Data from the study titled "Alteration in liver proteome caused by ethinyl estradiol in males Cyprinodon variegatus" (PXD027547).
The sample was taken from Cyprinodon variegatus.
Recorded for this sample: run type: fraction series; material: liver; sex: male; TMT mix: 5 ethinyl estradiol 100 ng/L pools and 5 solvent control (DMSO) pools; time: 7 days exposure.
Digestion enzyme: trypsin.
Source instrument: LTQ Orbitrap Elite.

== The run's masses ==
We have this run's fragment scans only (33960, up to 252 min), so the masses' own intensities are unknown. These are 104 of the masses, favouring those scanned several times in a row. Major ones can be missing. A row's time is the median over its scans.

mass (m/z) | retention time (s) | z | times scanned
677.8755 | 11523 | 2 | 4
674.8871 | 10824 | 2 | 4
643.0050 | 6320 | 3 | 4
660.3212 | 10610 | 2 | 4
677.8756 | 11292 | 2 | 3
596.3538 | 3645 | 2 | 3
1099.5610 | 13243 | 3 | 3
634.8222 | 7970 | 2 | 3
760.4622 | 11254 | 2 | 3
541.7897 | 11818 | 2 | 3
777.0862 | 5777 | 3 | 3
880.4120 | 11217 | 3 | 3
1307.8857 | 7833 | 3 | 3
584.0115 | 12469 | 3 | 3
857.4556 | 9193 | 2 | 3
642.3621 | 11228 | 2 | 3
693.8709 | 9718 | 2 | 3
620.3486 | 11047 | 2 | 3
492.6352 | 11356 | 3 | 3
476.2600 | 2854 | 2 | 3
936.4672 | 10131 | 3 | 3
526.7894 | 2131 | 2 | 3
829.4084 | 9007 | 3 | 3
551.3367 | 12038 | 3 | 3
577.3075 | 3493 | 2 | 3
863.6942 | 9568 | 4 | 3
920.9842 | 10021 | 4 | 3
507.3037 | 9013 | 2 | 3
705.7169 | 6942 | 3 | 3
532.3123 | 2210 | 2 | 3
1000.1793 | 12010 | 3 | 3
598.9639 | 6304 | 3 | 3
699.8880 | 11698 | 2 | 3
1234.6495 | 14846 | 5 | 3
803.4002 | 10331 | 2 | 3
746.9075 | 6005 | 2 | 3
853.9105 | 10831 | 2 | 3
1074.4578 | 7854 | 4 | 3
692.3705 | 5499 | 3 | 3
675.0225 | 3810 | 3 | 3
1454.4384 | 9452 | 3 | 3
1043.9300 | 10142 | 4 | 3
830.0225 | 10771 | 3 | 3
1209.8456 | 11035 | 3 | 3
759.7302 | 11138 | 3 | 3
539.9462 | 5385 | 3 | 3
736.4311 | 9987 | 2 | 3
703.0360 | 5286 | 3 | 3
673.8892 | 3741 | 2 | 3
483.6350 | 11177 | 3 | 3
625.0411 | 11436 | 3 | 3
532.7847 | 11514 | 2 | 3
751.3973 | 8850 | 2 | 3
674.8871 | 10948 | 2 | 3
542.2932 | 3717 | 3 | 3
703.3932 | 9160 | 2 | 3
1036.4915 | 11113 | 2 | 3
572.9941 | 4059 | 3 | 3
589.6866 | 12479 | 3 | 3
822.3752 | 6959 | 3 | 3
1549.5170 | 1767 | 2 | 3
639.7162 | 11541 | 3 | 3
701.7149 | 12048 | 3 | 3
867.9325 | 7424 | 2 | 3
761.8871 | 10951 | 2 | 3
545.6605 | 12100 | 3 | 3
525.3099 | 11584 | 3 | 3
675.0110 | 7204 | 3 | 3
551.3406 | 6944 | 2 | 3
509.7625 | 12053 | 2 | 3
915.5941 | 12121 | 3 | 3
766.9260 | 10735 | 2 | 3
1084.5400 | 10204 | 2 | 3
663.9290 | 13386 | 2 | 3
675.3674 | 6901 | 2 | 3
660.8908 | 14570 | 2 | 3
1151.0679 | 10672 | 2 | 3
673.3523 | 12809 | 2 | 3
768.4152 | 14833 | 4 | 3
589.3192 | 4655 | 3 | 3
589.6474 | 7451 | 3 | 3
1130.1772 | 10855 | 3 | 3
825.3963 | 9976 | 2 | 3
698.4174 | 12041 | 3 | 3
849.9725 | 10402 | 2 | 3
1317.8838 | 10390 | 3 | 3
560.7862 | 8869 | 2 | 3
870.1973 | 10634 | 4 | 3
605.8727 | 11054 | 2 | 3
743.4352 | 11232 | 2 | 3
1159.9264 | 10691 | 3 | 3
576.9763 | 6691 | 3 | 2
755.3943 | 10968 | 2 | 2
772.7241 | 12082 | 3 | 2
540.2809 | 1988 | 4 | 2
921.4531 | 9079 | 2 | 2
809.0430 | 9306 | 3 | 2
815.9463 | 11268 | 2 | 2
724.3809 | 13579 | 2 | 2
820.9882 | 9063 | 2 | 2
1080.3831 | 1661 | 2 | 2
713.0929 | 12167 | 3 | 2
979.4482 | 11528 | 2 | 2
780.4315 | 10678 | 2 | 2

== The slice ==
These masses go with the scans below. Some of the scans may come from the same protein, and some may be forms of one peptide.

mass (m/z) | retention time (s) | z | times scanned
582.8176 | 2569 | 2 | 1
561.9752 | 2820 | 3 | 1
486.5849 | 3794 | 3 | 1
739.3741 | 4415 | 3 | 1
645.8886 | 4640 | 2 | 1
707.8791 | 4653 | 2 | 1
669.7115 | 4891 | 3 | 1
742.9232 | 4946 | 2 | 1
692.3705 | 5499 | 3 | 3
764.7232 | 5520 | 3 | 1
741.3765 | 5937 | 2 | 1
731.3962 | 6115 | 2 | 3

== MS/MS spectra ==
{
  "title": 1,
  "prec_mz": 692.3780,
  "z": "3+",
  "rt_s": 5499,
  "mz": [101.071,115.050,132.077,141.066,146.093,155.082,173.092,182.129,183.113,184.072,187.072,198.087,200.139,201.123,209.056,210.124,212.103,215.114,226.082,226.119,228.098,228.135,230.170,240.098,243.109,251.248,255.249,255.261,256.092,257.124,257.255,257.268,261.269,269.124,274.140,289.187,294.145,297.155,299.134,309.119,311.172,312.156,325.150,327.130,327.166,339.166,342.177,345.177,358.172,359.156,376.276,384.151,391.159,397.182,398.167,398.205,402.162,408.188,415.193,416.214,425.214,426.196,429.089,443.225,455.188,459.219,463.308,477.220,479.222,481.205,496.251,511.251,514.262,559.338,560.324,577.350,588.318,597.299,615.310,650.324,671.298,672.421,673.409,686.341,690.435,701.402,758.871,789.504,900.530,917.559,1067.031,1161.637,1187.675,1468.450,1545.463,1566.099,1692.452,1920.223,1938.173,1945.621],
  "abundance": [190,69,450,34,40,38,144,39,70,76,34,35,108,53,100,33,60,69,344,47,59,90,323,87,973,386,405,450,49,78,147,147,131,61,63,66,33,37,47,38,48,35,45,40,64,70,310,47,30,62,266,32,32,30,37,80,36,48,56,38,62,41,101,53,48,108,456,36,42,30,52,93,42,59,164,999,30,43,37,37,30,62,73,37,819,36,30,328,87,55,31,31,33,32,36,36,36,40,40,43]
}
Proposed peptides:
  NQVTATAADGTQQVINSK[+229.1629]: probable, 90%
Annotated peaks:
y3: 577.350
b2: 243.109
y4: 690.435
y2: 463.308
b2-NH3: 226.082
y5: 789.504
intact tag: 230.170
b3: 342.177
y1: 376.276
imm(Q): 101.071
y3-NH3: 560.324
internal TA: 173.092
internal QV-CO: 200.139
internal QV: 228.135
y6-NH3: 900.530
internal QQ: 257.124
y4-NH3: 673.409
internal VT-H2O: 183.113
a2: 215.114
internal TAT: 274.140
internal TAAD: 359.156
y4-H2O: 672.421
b4-H2O: 425.214
y3-H2O: 559.338
internal GTQQ: 415.193
y6: 917.559
b4: 443.225
internal VT: 201.123
b5-H2O: 496.251
internal TATA: 345.177
b3-NH3: 325.150
b6-H2O: 597.299
b5: 514.262
b4-NH3: 426.196
internal TA-H2O: 155.082
b6: 615.310
b7: 686.341
internal DGTQ: 402.162
internal AD: 187.072
internal TQQ: 358.172

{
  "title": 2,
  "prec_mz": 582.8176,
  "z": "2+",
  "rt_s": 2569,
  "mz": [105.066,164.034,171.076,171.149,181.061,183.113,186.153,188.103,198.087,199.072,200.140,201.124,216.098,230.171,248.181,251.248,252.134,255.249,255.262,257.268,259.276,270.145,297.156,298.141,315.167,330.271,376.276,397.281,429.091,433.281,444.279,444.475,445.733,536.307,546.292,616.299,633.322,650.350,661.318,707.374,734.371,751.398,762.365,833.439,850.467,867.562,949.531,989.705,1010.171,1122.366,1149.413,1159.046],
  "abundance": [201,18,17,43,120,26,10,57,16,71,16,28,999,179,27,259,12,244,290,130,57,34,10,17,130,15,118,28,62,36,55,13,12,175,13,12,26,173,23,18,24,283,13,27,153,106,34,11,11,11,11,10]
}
Proposed peptides:
  SQVVTNC[+57.0215]K[+229.1629]: confident, 99%
Annotated peaks:
b2: 216.098
y4: 751.398
intact tag: 230.171
y2: 536.307
y3: 650.350
y5: 850.467
b3: 315.167
y1: 376.276
b2-NH3: 199.072
a2: 188.103
y6: 949.531
internal VT: 201.124
y5-NH3: 833.439
y3-NH3: 633.322
internal VT-H2O: 183.113
y4-NH3: 734.371
b3-NH3: 298.141
b2-H2O: 198.087
b3-H2O: 297.156

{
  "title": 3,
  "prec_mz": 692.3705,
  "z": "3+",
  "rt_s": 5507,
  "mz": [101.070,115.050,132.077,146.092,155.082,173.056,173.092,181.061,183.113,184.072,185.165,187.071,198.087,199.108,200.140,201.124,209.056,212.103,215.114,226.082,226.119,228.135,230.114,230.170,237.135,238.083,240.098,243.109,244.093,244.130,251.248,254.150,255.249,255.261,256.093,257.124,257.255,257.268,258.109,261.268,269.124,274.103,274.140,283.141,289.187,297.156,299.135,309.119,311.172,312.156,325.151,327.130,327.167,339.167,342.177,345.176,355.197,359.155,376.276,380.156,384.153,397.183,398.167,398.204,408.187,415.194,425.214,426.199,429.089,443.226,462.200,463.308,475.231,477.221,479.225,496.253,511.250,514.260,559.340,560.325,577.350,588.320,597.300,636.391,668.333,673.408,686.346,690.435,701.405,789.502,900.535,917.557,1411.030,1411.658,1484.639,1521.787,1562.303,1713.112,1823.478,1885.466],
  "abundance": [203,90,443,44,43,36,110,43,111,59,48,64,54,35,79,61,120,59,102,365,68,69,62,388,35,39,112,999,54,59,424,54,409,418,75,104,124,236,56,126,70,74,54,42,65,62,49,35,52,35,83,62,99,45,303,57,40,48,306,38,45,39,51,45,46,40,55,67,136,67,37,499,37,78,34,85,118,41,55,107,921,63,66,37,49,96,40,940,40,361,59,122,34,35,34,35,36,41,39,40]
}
The same precursor as scan 1 and at about the same time. Shared peaks include that scan's b5, b7, y1, y2, y3, y4, y5 and y6.
Proposed peptides:
  NQVTATAADGTQQVINSK[+229.1629]: confident, 99%
Annotated peaks:
b2: 243.109
y4: 690.435
y3: 577.350
y2: 463.308
intact tag: 230.170
b2-NH3: 226.082
y5: 789.502
y1: 376.276
b3: 342.177
imm(Q): 101.070
y6: 917.557
internal VT-H2O: 183.113
internal TA: 173.092
y3-NH3: 560.325
internal QQ: 257.124
a2: 215.114
y4-NH3: 673.408
b5-H2O: 496.253
b3-NH3: 325.151
internal QV-CO: 200.140
internal DGT-H2O: 256.093
internal DGT: 274.103
internal QV: 228.135
internal ATA-H2O: 226.119
b4-NH3: 426.199
b4: 443.226
b6-H2O: 597.300
internal AD: 187.071
internal TQ: 230.114
internal VT: 201.124
internal ATA: 244.130
y6-NH3: 900.535
internal TQ-H2O: 212.103
internal TATA: 345.176
internal AAD: 258.109
b4-H2O: 425.214
y3-H2O: 559.340
internal TAT: 274.140
internal ADG: 244.093
b7-H2O: 668.333
internal TAAD: 359.155
internal TA-H2O: 155.082
b5: 514.260
internal GTQQ: 415.194
b7: 686.346
internal DG: 173.056

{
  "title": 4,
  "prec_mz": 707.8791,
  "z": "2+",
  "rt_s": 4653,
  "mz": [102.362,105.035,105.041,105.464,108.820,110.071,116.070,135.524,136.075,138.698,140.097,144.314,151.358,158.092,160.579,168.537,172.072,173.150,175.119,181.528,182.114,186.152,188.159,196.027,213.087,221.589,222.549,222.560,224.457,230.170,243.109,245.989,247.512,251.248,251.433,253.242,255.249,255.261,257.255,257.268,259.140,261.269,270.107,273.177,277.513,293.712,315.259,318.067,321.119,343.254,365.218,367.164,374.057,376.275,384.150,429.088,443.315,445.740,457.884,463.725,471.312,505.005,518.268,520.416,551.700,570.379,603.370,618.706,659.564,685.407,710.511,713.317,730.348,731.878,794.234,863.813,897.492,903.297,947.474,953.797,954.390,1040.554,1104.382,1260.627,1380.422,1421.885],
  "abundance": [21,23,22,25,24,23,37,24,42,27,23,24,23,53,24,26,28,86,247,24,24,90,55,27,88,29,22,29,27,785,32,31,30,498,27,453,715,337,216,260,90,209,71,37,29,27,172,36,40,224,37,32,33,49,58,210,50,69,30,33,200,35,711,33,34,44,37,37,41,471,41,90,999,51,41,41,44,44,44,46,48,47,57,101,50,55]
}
Proposed peptides:
  [+229.1629]-IQVDPDGNATR: confident, 98%
Annotated peaks:
y7: 730.348
intact tag: 230.170
y5: 518.268
b4: 685.407
y1: 175.119
b1: 343.254
b2: 471.312
a1: 315.259
y2-NH3: 259.140
y7-NH3: 713.317
internal PDG: 270.107
internal PDGN: 384.150
y1-NH3: 158.092
a2: 443.315
b6: 897.492
b3: 570.379
internal GNA: 243.109

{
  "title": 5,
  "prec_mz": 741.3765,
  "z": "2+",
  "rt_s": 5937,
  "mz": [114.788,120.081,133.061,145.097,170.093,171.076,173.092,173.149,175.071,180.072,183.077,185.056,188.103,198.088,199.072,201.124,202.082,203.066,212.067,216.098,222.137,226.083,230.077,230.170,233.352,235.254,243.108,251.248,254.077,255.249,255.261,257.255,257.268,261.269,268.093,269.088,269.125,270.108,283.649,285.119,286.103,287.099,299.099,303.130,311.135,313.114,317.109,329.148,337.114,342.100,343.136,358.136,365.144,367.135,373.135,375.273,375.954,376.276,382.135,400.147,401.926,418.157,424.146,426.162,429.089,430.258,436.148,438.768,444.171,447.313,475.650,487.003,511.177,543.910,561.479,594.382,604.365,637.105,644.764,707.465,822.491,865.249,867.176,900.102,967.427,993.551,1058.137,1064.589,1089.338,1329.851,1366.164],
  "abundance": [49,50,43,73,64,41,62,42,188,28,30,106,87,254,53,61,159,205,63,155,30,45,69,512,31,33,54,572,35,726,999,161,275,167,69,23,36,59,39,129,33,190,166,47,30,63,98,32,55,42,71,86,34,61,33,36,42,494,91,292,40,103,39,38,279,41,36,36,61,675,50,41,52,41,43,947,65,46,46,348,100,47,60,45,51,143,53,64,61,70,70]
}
Proposed peptides:
  DSNTAGNDIFAK[+229.1629]: confident, 99%
Annotated peaks:
y3: 594.382
y2: 447.313
intact tag: 230.170
y1: 376.276
y4: 707.465
b4-H2O: 400.147
b2: 203.066
internal GND: 287.099
a2: 175.071
b3-H2O: 299.099
y7: 993.551
internal SNT-H2O: 285.119
b2-H2O: 185.056
b4: 418.157
y5: 822.491
b3: 317.109
internal AGND: 358.136
y8: 1064.589
internal AGN: 243.108
imm(F): 120.081
internal SNT: 303.130

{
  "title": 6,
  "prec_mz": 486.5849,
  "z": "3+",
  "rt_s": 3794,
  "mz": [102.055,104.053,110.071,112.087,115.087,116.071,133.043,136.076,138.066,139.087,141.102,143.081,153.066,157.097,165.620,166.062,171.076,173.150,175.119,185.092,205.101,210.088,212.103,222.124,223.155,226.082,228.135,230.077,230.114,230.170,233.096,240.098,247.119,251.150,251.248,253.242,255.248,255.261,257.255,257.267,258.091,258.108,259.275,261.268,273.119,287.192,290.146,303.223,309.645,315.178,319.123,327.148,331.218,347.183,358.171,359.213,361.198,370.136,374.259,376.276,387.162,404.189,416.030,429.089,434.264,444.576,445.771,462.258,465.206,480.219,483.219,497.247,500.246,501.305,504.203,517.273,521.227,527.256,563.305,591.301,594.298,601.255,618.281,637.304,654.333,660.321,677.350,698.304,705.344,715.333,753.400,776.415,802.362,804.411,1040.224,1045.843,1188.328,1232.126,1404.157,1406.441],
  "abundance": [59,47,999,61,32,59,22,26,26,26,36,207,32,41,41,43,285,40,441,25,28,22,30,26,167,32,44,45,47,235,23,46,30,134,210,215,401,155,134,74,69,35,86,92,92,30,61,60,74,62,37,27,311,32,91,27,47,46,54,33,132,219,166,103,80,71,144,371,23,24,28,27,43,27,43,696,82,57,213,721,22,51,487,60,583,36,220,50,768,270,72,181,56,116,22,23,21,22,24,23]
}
Proposed peptides:
  [+229.1629]-TMENVHLNDR: confident, 99%
Annotated peaks:
imm(H): 110.071
b4: 705.344
b3: 591.301
y4: 517.273
y5: 654.333
y1: 175.119
b2: 462.258
b1: 331.218
intact tag: 230.170
a4: 677.350
y3: 404.189
a3: 563.305
a5: 776.415
internal HL-CO: 223.155
internal HL: 251.150
y3-NH3: 387.162
b5: 804.411
y2-NH3: 273.119
a2: 434.264
y6: 753.400
y2: 290.146
imm(R-NH3): 112.087
y5-NH3: 637.304
a1: 303.223
imm(E): 102.055
imm(M): 104.053
internal ND: 230.077
internal LN: 228.135
y4-NH3: 500.246
internal ENVH: 480.219

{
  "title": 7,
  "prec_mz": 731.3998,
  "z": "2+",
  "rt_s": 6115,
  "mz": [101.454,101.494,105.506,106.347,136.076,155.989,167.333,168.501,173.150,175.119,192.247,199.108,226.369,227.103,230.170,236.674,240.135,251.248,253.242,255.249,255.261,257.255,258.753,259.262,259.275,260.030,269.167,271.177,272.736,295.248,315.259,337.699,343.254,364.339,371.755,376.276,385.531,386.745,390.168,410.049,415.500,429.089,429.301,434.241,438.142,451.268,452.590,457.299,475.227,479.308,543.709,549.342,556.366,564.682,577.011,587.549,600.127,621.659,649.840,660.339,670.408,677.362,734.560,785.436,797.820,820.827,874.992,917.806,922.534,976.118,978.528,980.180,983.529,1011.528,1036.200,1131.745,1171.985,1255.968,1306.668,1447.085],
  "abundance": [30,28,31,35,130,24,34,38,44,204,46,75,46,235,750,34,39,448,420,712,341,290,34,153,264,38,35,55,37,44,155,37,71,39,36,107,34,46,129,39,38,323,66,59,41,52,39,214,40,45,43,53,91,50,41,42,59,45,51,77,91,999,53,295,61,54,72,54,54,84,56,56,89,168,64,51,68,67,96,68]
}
Proposed peptides:
  [+229.1629]-INVNDPEYIR: confident, 99%
Annotated peaks:
y5: 677.362
intact tag: 230.170
b5: 785.436
b2: 457.299
y1: 175.119
b7: 1011.528
a1: 315.259
imm(Y): 136.076
internal PEY: 390.168
b4: 670.408
b3: 556.366
y5-NH3: 660.339
b1: 343.254
a2: 429.301
y3-NH3: 434.241
y2-NH3: 271.177
y3: 451.268

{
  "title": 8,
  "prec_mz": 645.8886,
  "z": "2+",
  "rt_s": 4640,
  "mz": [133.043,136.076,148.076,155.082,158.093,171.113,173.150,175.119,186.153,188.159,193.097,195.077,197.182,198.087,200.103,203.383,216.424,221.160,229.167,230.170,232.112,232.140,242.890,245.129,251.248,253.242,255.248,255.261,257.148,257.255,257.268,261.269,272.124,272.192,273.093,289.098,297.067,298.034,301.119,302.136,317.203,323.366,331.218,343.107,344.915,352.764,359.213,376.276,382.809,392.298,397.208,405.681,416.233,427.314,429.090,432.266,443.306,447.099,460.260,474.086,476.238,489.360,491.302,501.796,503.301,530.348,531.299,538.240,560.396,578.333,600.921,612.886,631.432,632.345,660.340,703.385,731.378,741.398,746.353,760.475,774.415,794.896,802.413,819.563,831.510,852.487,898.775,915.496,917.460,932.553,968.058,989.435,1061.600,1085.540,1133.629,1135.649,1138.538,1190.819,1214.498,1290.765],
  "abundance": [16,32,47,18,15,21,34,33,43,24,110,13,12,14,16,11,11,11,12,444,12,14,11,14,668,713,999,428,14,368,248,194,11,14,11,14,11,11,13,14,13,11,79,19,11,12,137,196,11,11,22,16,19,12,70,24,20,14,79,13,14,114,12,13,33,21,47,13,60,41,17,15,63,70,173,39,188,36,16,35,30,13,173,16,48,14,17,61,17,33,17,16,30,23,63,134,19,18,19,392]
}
Proposed peptides:
  [+229.1629]-ETAEAALK[+229.1629]: confident, 99%
Annotated peaks:
intact tag: 230.170
prec: 1290.765
y1: 376.276
b5: 731.378
b6: 802.413
b4: 660.340
b1: 359.213
y2: 489.360
b2: 460.260
a1: 331.218
a4: 632.345
y4: 631.432
b7: 915.496
y3: 560.396
y6: 831.510
b3: 531.299
a5: 703.385
y5: 760.475
a3: 503.301
y7: 932.553
a6: 774.415
a2: 432.266
internal TAE: 302.136
internal AEA: 272.124

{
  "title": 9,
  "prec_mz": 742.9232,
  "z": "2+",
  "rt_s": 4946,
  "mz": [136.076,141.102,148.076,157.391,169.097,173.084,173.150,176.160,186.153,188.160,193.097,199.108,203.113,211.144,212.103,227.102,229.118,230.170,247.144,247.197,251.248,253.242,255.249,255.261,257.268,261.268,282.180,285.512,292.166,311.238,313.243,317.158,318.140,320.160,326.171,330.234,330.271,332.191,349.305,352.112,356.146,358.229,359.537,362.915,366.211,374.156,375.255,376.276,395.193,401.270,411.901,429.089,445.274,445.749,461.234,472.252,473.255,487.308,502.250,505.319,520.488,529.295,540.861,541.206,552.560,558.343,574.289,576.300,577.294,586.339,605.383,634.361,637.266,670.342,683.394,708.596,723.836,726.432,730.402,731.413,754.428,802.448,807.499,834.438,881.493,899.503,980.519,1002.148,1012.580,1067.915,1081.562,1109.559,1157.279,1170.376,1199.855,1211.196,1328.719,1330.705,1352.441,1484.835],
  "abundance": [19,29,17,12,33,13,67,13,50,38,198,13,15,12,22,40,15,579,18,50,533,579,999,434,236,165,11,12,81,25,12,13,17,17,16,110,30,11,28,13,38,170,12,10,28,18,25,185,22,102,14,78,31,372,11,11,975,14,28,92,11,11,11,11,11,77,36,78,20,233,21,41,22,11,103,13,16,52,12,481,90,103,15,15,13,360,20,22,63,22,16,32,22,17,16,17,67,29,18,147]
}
Proposed peptides:
  [+229.1629]-QDLPAPEEK[+229.1629]: confident, 99%
Annotated peaks:
b2: 473.255
intact tag: 230.170
y4: 731.413
y6: 899.503
b3: 586.339
y1: 376.276
b1: 358.229
prec: 1484.835
a1: 330.234
b4: 683.394
y5: 802.448
y2: 505.319
b5: 754.428
a3: 558.343
y7: 1012.580
a5: 726.432
y3: 634.361
internal PEE: 356.146
b8: 1109.559
y4++: 366.211
internal PAPE: 395.193
b7: 980.519
internal DLP: 326.171
y2-H2O: 487.308
y6-H2O: 881.493
internal LPA: 282.180

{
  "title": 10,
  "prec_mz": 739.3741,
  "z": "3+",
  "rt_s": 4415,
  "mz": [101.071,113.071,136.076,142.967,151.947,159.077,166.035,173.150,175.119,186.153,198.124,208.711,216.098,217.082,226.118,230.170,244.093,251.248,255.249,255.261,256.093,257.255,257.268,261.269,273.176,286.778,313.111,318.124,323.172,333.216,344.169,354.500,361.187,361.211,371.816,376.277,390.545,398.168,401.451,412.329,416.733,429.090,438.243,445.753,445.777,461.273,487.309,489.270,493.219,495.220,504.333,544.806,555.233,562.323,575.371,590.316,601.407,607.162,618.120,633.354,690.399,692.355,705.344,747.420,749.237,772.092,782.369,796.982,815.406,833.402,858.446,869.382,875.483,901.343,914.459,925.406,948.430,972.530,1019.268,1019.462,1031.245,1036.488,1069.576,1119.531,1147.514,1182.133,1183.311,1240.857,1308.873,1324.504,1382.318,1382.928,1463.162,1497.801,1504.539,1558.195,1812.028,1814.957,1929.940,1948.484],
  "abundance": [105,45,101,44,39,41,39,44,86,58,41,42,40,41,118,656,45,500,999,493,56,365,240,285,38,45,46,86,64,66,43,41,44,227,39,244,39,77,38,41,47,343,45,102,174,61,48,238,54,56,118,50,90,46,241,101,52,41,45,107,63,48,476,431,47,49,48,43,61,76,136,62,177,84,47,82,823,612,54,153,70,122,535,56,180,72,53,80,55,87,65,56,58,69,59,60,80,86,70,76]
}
Proposed peptides:
  [+229.1629]-MQTDQDAQPPQGDAQK[+229.1629]: confident, 99%
Annotated peaks:
b6: 948.430
intact tag: 230.170
y7: 972.530
y8: 1069.576
b4: 705.344
y5: 747.420
y1: 376.277
y3: 575.371
b2: 489.270
b1: 361.211
b8: 1147.514
y6: 875.483
b7: 1019.462
y6-NH3: 858.446
y2: 504.333
imm(Q): 101.071
b3: 590.316
internal PQGD: 398.168
b5: 833.402
a1: 333.216
internal QPP: 323.172
y4: 690.399
a2: 461.273
a8: 1119.531
internal PPQGD: 495.220
y2-NH3: 487.309
y11++: 692.355
a3: 562.323
y6++: 438.243
internal GDA: 244.093

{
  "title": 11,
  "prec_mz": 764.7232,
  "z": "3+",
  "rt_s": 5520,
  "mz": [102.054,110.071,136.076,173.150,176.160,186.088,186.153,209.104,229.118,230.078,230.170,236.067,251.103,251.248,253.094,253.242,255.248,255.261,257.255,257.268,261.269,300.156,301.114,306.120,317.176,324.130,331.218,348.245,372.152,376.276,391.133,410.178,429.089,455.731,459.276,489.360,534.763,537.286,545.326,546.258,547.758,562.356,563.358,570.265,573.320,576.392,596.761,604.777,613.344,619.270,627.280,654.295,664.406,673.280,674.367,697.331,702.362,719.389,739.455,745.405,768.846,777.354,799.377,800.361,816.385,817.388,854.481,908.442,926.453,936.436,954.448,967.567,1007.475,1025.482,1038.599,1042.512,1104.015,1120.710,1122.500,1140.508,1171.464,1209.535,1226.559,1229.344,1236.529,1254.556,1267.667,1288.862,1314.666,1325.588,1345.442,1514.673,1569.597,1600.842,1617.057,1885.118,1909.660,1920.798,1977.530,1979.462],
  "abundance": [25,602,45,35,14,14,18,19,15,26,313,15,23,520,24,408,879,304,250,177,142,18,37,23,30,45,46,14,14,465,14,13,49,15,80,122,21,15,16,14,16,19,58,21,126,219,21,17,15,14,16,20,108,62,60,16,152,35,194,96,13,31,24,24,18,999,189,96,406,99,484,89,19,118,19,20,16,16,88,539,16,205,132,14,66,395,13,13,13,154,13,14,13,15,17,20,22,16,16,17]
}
Proposed peptides:
  [+229.1629]-TQNEDHADNALDYSIK[+229.1629]: confident, 99%
Annotated peaks:
b5: 817.388
imm(H): 110.071
b8: 1140.508
b6: 954.448
y1: 376.276
a6: 926.453
b9: 1254.556
intact tag: 230.170
y3: 576.392
y4: 739.455
y5: 854.481
b10: 1325.588
b4: 702.362
a9: 1226.559
b3: 573.320
y2: 489.360
b7: 1025.482
b6-H2O: 936.436
y14-H2O++: 908.442
y6: 967.567
b8-H2O: 1122.500
b2: 459.276
a4: 674.367
b1: 331.218
internal DHA: 324.130
imm(Y): 136.076
internal ADN: 301.114
b12++: 777.354
internal DN: 230.078
imm(E): 102.054
b5-NH3: 800.361
b5-H2O: 799.377
internal DH: 253.094
internal YS: 251.103
b10-H2O++: 654.295
y7: 1038.599
b7-H2O: 1007.475
internal HA: 209.104
internal ALD: 300.156
a3: 545.326
internal LD: 229.118
internal QNE: 372.152
b9-NH3++: 619.270
internal NA: 186.088
y9: 1267.667
b12-NH3++: 768.846

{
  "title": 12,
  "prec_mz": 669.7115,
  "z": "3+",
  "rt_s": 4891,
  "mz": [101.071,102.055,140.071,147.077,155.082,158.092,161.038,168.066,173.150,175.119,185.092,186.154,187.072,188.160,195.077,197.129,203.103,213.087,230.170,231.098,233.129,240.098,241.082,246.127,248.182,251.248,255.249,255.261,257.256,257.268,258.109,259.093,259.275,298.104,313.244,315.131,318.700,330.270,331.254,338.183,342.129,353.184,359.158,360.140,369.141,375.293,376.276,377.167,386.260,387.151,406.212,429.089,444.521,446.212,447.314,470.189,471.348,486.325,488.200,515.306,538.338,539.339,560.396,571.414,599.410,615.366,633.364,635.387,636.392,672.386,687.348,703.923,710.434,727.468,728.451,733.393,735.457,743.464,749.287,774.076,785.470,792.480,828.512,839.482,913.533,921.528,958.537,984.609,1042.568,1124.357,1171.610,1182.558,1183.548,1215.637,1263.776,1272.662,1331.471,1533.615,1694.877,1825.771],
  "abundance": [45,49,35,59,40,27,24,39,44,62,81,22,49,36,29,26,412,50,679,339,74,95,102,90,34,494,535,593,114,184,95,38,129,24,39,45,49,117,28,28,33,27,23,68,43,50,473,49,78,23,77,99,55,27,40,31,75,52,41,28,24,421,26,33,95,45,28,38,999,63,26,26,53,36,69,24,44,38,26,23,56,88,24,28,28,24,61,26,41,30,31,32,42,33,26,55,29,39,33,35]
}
Proposed peptides:
  TEEQLK[+229.1629]QEGVPYK[+229.1629]: confident, 99%
Annotated peaks:
y3: 636.392
intact tag: 230.170
y1: 376.276
y2: 539.339
a2: 203.103
b2: 231.098
internal QLK[+229.1629]: 599.410
y5: 792.480
internal EQLK[+229.1629]: 728.451
b3: 360.140
internal K[+229.1629]QEG: 672.386
b6: 958.537
b9: 1272.662
b2-H2O: 213.087
y3++: 318.700
imm(E): 102.055
internal QEG: 315.131
internal K[+229.1629]QE: 615.366
imm(Q): 101.071
y4: 735.457
internal EEQ-H2O: 369.141
b4: 488.200
internal QLK[+229.1629]Q: 727.468
b3-H2O: 342.129
b8: 1215.637
b4-H2O: 470.189
y8++: 703.923
y6: 921.528
internal EEQ: 387.151

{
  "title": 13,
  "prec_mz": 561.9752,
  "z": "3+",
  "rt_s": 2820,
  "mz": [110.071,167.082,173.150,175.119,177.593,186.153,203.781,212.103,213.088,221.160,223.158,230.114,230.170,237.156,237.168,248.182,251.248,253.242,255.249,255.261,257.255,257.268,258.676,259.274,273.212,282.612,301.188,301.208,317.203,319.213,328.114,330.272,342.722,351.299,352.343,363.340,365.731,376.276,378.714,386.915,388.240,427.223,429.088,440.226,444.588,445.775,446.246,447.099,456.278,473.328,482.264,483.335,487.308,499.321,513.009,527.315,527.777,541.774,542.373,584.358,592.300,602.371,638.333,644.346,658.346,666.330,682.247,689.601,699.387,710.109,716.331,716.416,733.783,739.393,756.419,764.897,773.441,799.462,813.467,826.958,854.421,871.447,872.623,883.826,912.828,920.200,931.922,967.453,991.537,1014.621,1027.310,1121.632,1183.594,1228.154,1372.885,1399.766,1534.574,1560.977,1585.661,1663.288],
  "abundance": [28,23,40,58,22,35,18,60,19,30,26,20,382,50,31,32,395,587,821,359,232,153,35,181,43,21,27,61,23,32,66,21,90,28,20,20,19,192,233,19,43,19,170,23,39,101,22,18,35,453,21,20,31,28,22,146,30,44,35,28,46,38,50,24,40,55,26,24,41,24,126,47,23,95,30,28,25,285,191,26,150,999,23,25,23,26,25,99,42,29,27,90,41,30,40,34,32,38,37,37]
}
Proposed peptides:
  [+229.1629]-SRAPDDPNEPK[+229.1629]: confident, 99%
Annotated peaks:
b6: 871.447
y2: 473.328
intact tag: 230.170
b5++: 378.714
y1: 376.276
y5: 813.467
b6-NH3: 854.421
b3-NH3: 527.315
b5-NH3: 739.393
internal PDD: 328.114
b2++: 237.156
y4: 716.416
b8++: 541.774
y4-NH3: 699.387
y3: 602.371
b2-NH3: 456.278
y2++: 237.168
b5: 756.419
y3-H2O: 584.358
internal RAPD: 440.226
b1: 317.203
b6-H2O++: 427.223

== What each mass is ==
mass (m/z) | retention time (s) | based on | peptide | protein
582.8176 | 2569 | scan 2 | SQVVTNC[+57.0215]K[+229.1629] | Heat shock protein 4b (A0A3Q2DAN5)
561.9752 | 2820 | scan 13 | [+229.1629]-SRAPDDPNEPK[+229.1629] | Chloride intracellular channel protein (A0A3Q2FUC2)
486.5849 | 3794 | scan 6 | [+229.1629]-TMENVHLNDR | Chloride intracellular channel protein (A0A3Q2FUC2)
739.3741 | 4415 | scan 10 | [+229.1629]-MQTDQDAQPPQGDAQK[+229.1629] | Heat shock protein 4b (A0A3Q2DAN5)
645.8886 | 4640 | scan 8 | [+229.1629]-ETAEAALK[+229.1629] | Heat shock protein 4b (A0A3Q2DAN5)
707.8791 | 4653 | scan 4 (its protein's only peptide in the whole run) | [+229.1629]-IQVDPDGNATR | Lipolysis stimulated lipoprotein receptor (A0A3Q2D3A1) (rests on one peptide)
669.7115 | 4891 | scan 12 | TEEQLK[+229.1629]QEGVPYK[+229.1629] | Dihydrolipoyl dehydrogenase (A0A3Q2GGT5)
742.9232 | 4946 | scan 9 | [+229.1629]-QDLPAPEEK[+229.1629] | Heat shock protein 4b (A0A3Q2DAN5)
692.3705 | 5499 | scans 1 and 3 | NQVTATAADGTQQVINSK[+229.1629] | Dihydrolipoyl dehydrogenase (A0A3Q2GGT5)
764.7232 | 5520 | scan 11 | [+229.1629]-TQNEDHADNALDYSIK[+229.1629] | Chloride intracellular channel protein (A0A3Q2FUC2)
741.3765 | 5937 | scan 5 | DSNTAGNDIFAK[+229.1629] | Chloride intracellular channel protein (A0A3Q2FUC2)
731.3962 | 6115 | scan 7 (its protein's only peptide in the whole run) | [+229.1629]-INVNDPEYIR | Adducin 3 (gamma) a (A0A3Q2EJY1) (rests on one peptide)

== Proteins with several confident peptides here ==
- Scans 1, 3 and 12: 2 peptides of Dihydrolipoyl dehydrogenase (A0A3Q2GGT5). These scans cover residues 159-176 and 404-416 of its 508 residues.
- Scans 2, 8, 9 and 10: 4 peptides of Heat shock protein 4b (A0A3Q2DAN5). These scans cover residues 54-61, 127-134, 186-194 and 524-539 of its 845 residues.
- Scans 5, 6, 11 and 13: 4 peptides of Chloride intracellular channel protein (A0A3Q2FUC2). These scans cover residues 148-184 and 279-290 of its 419 residues.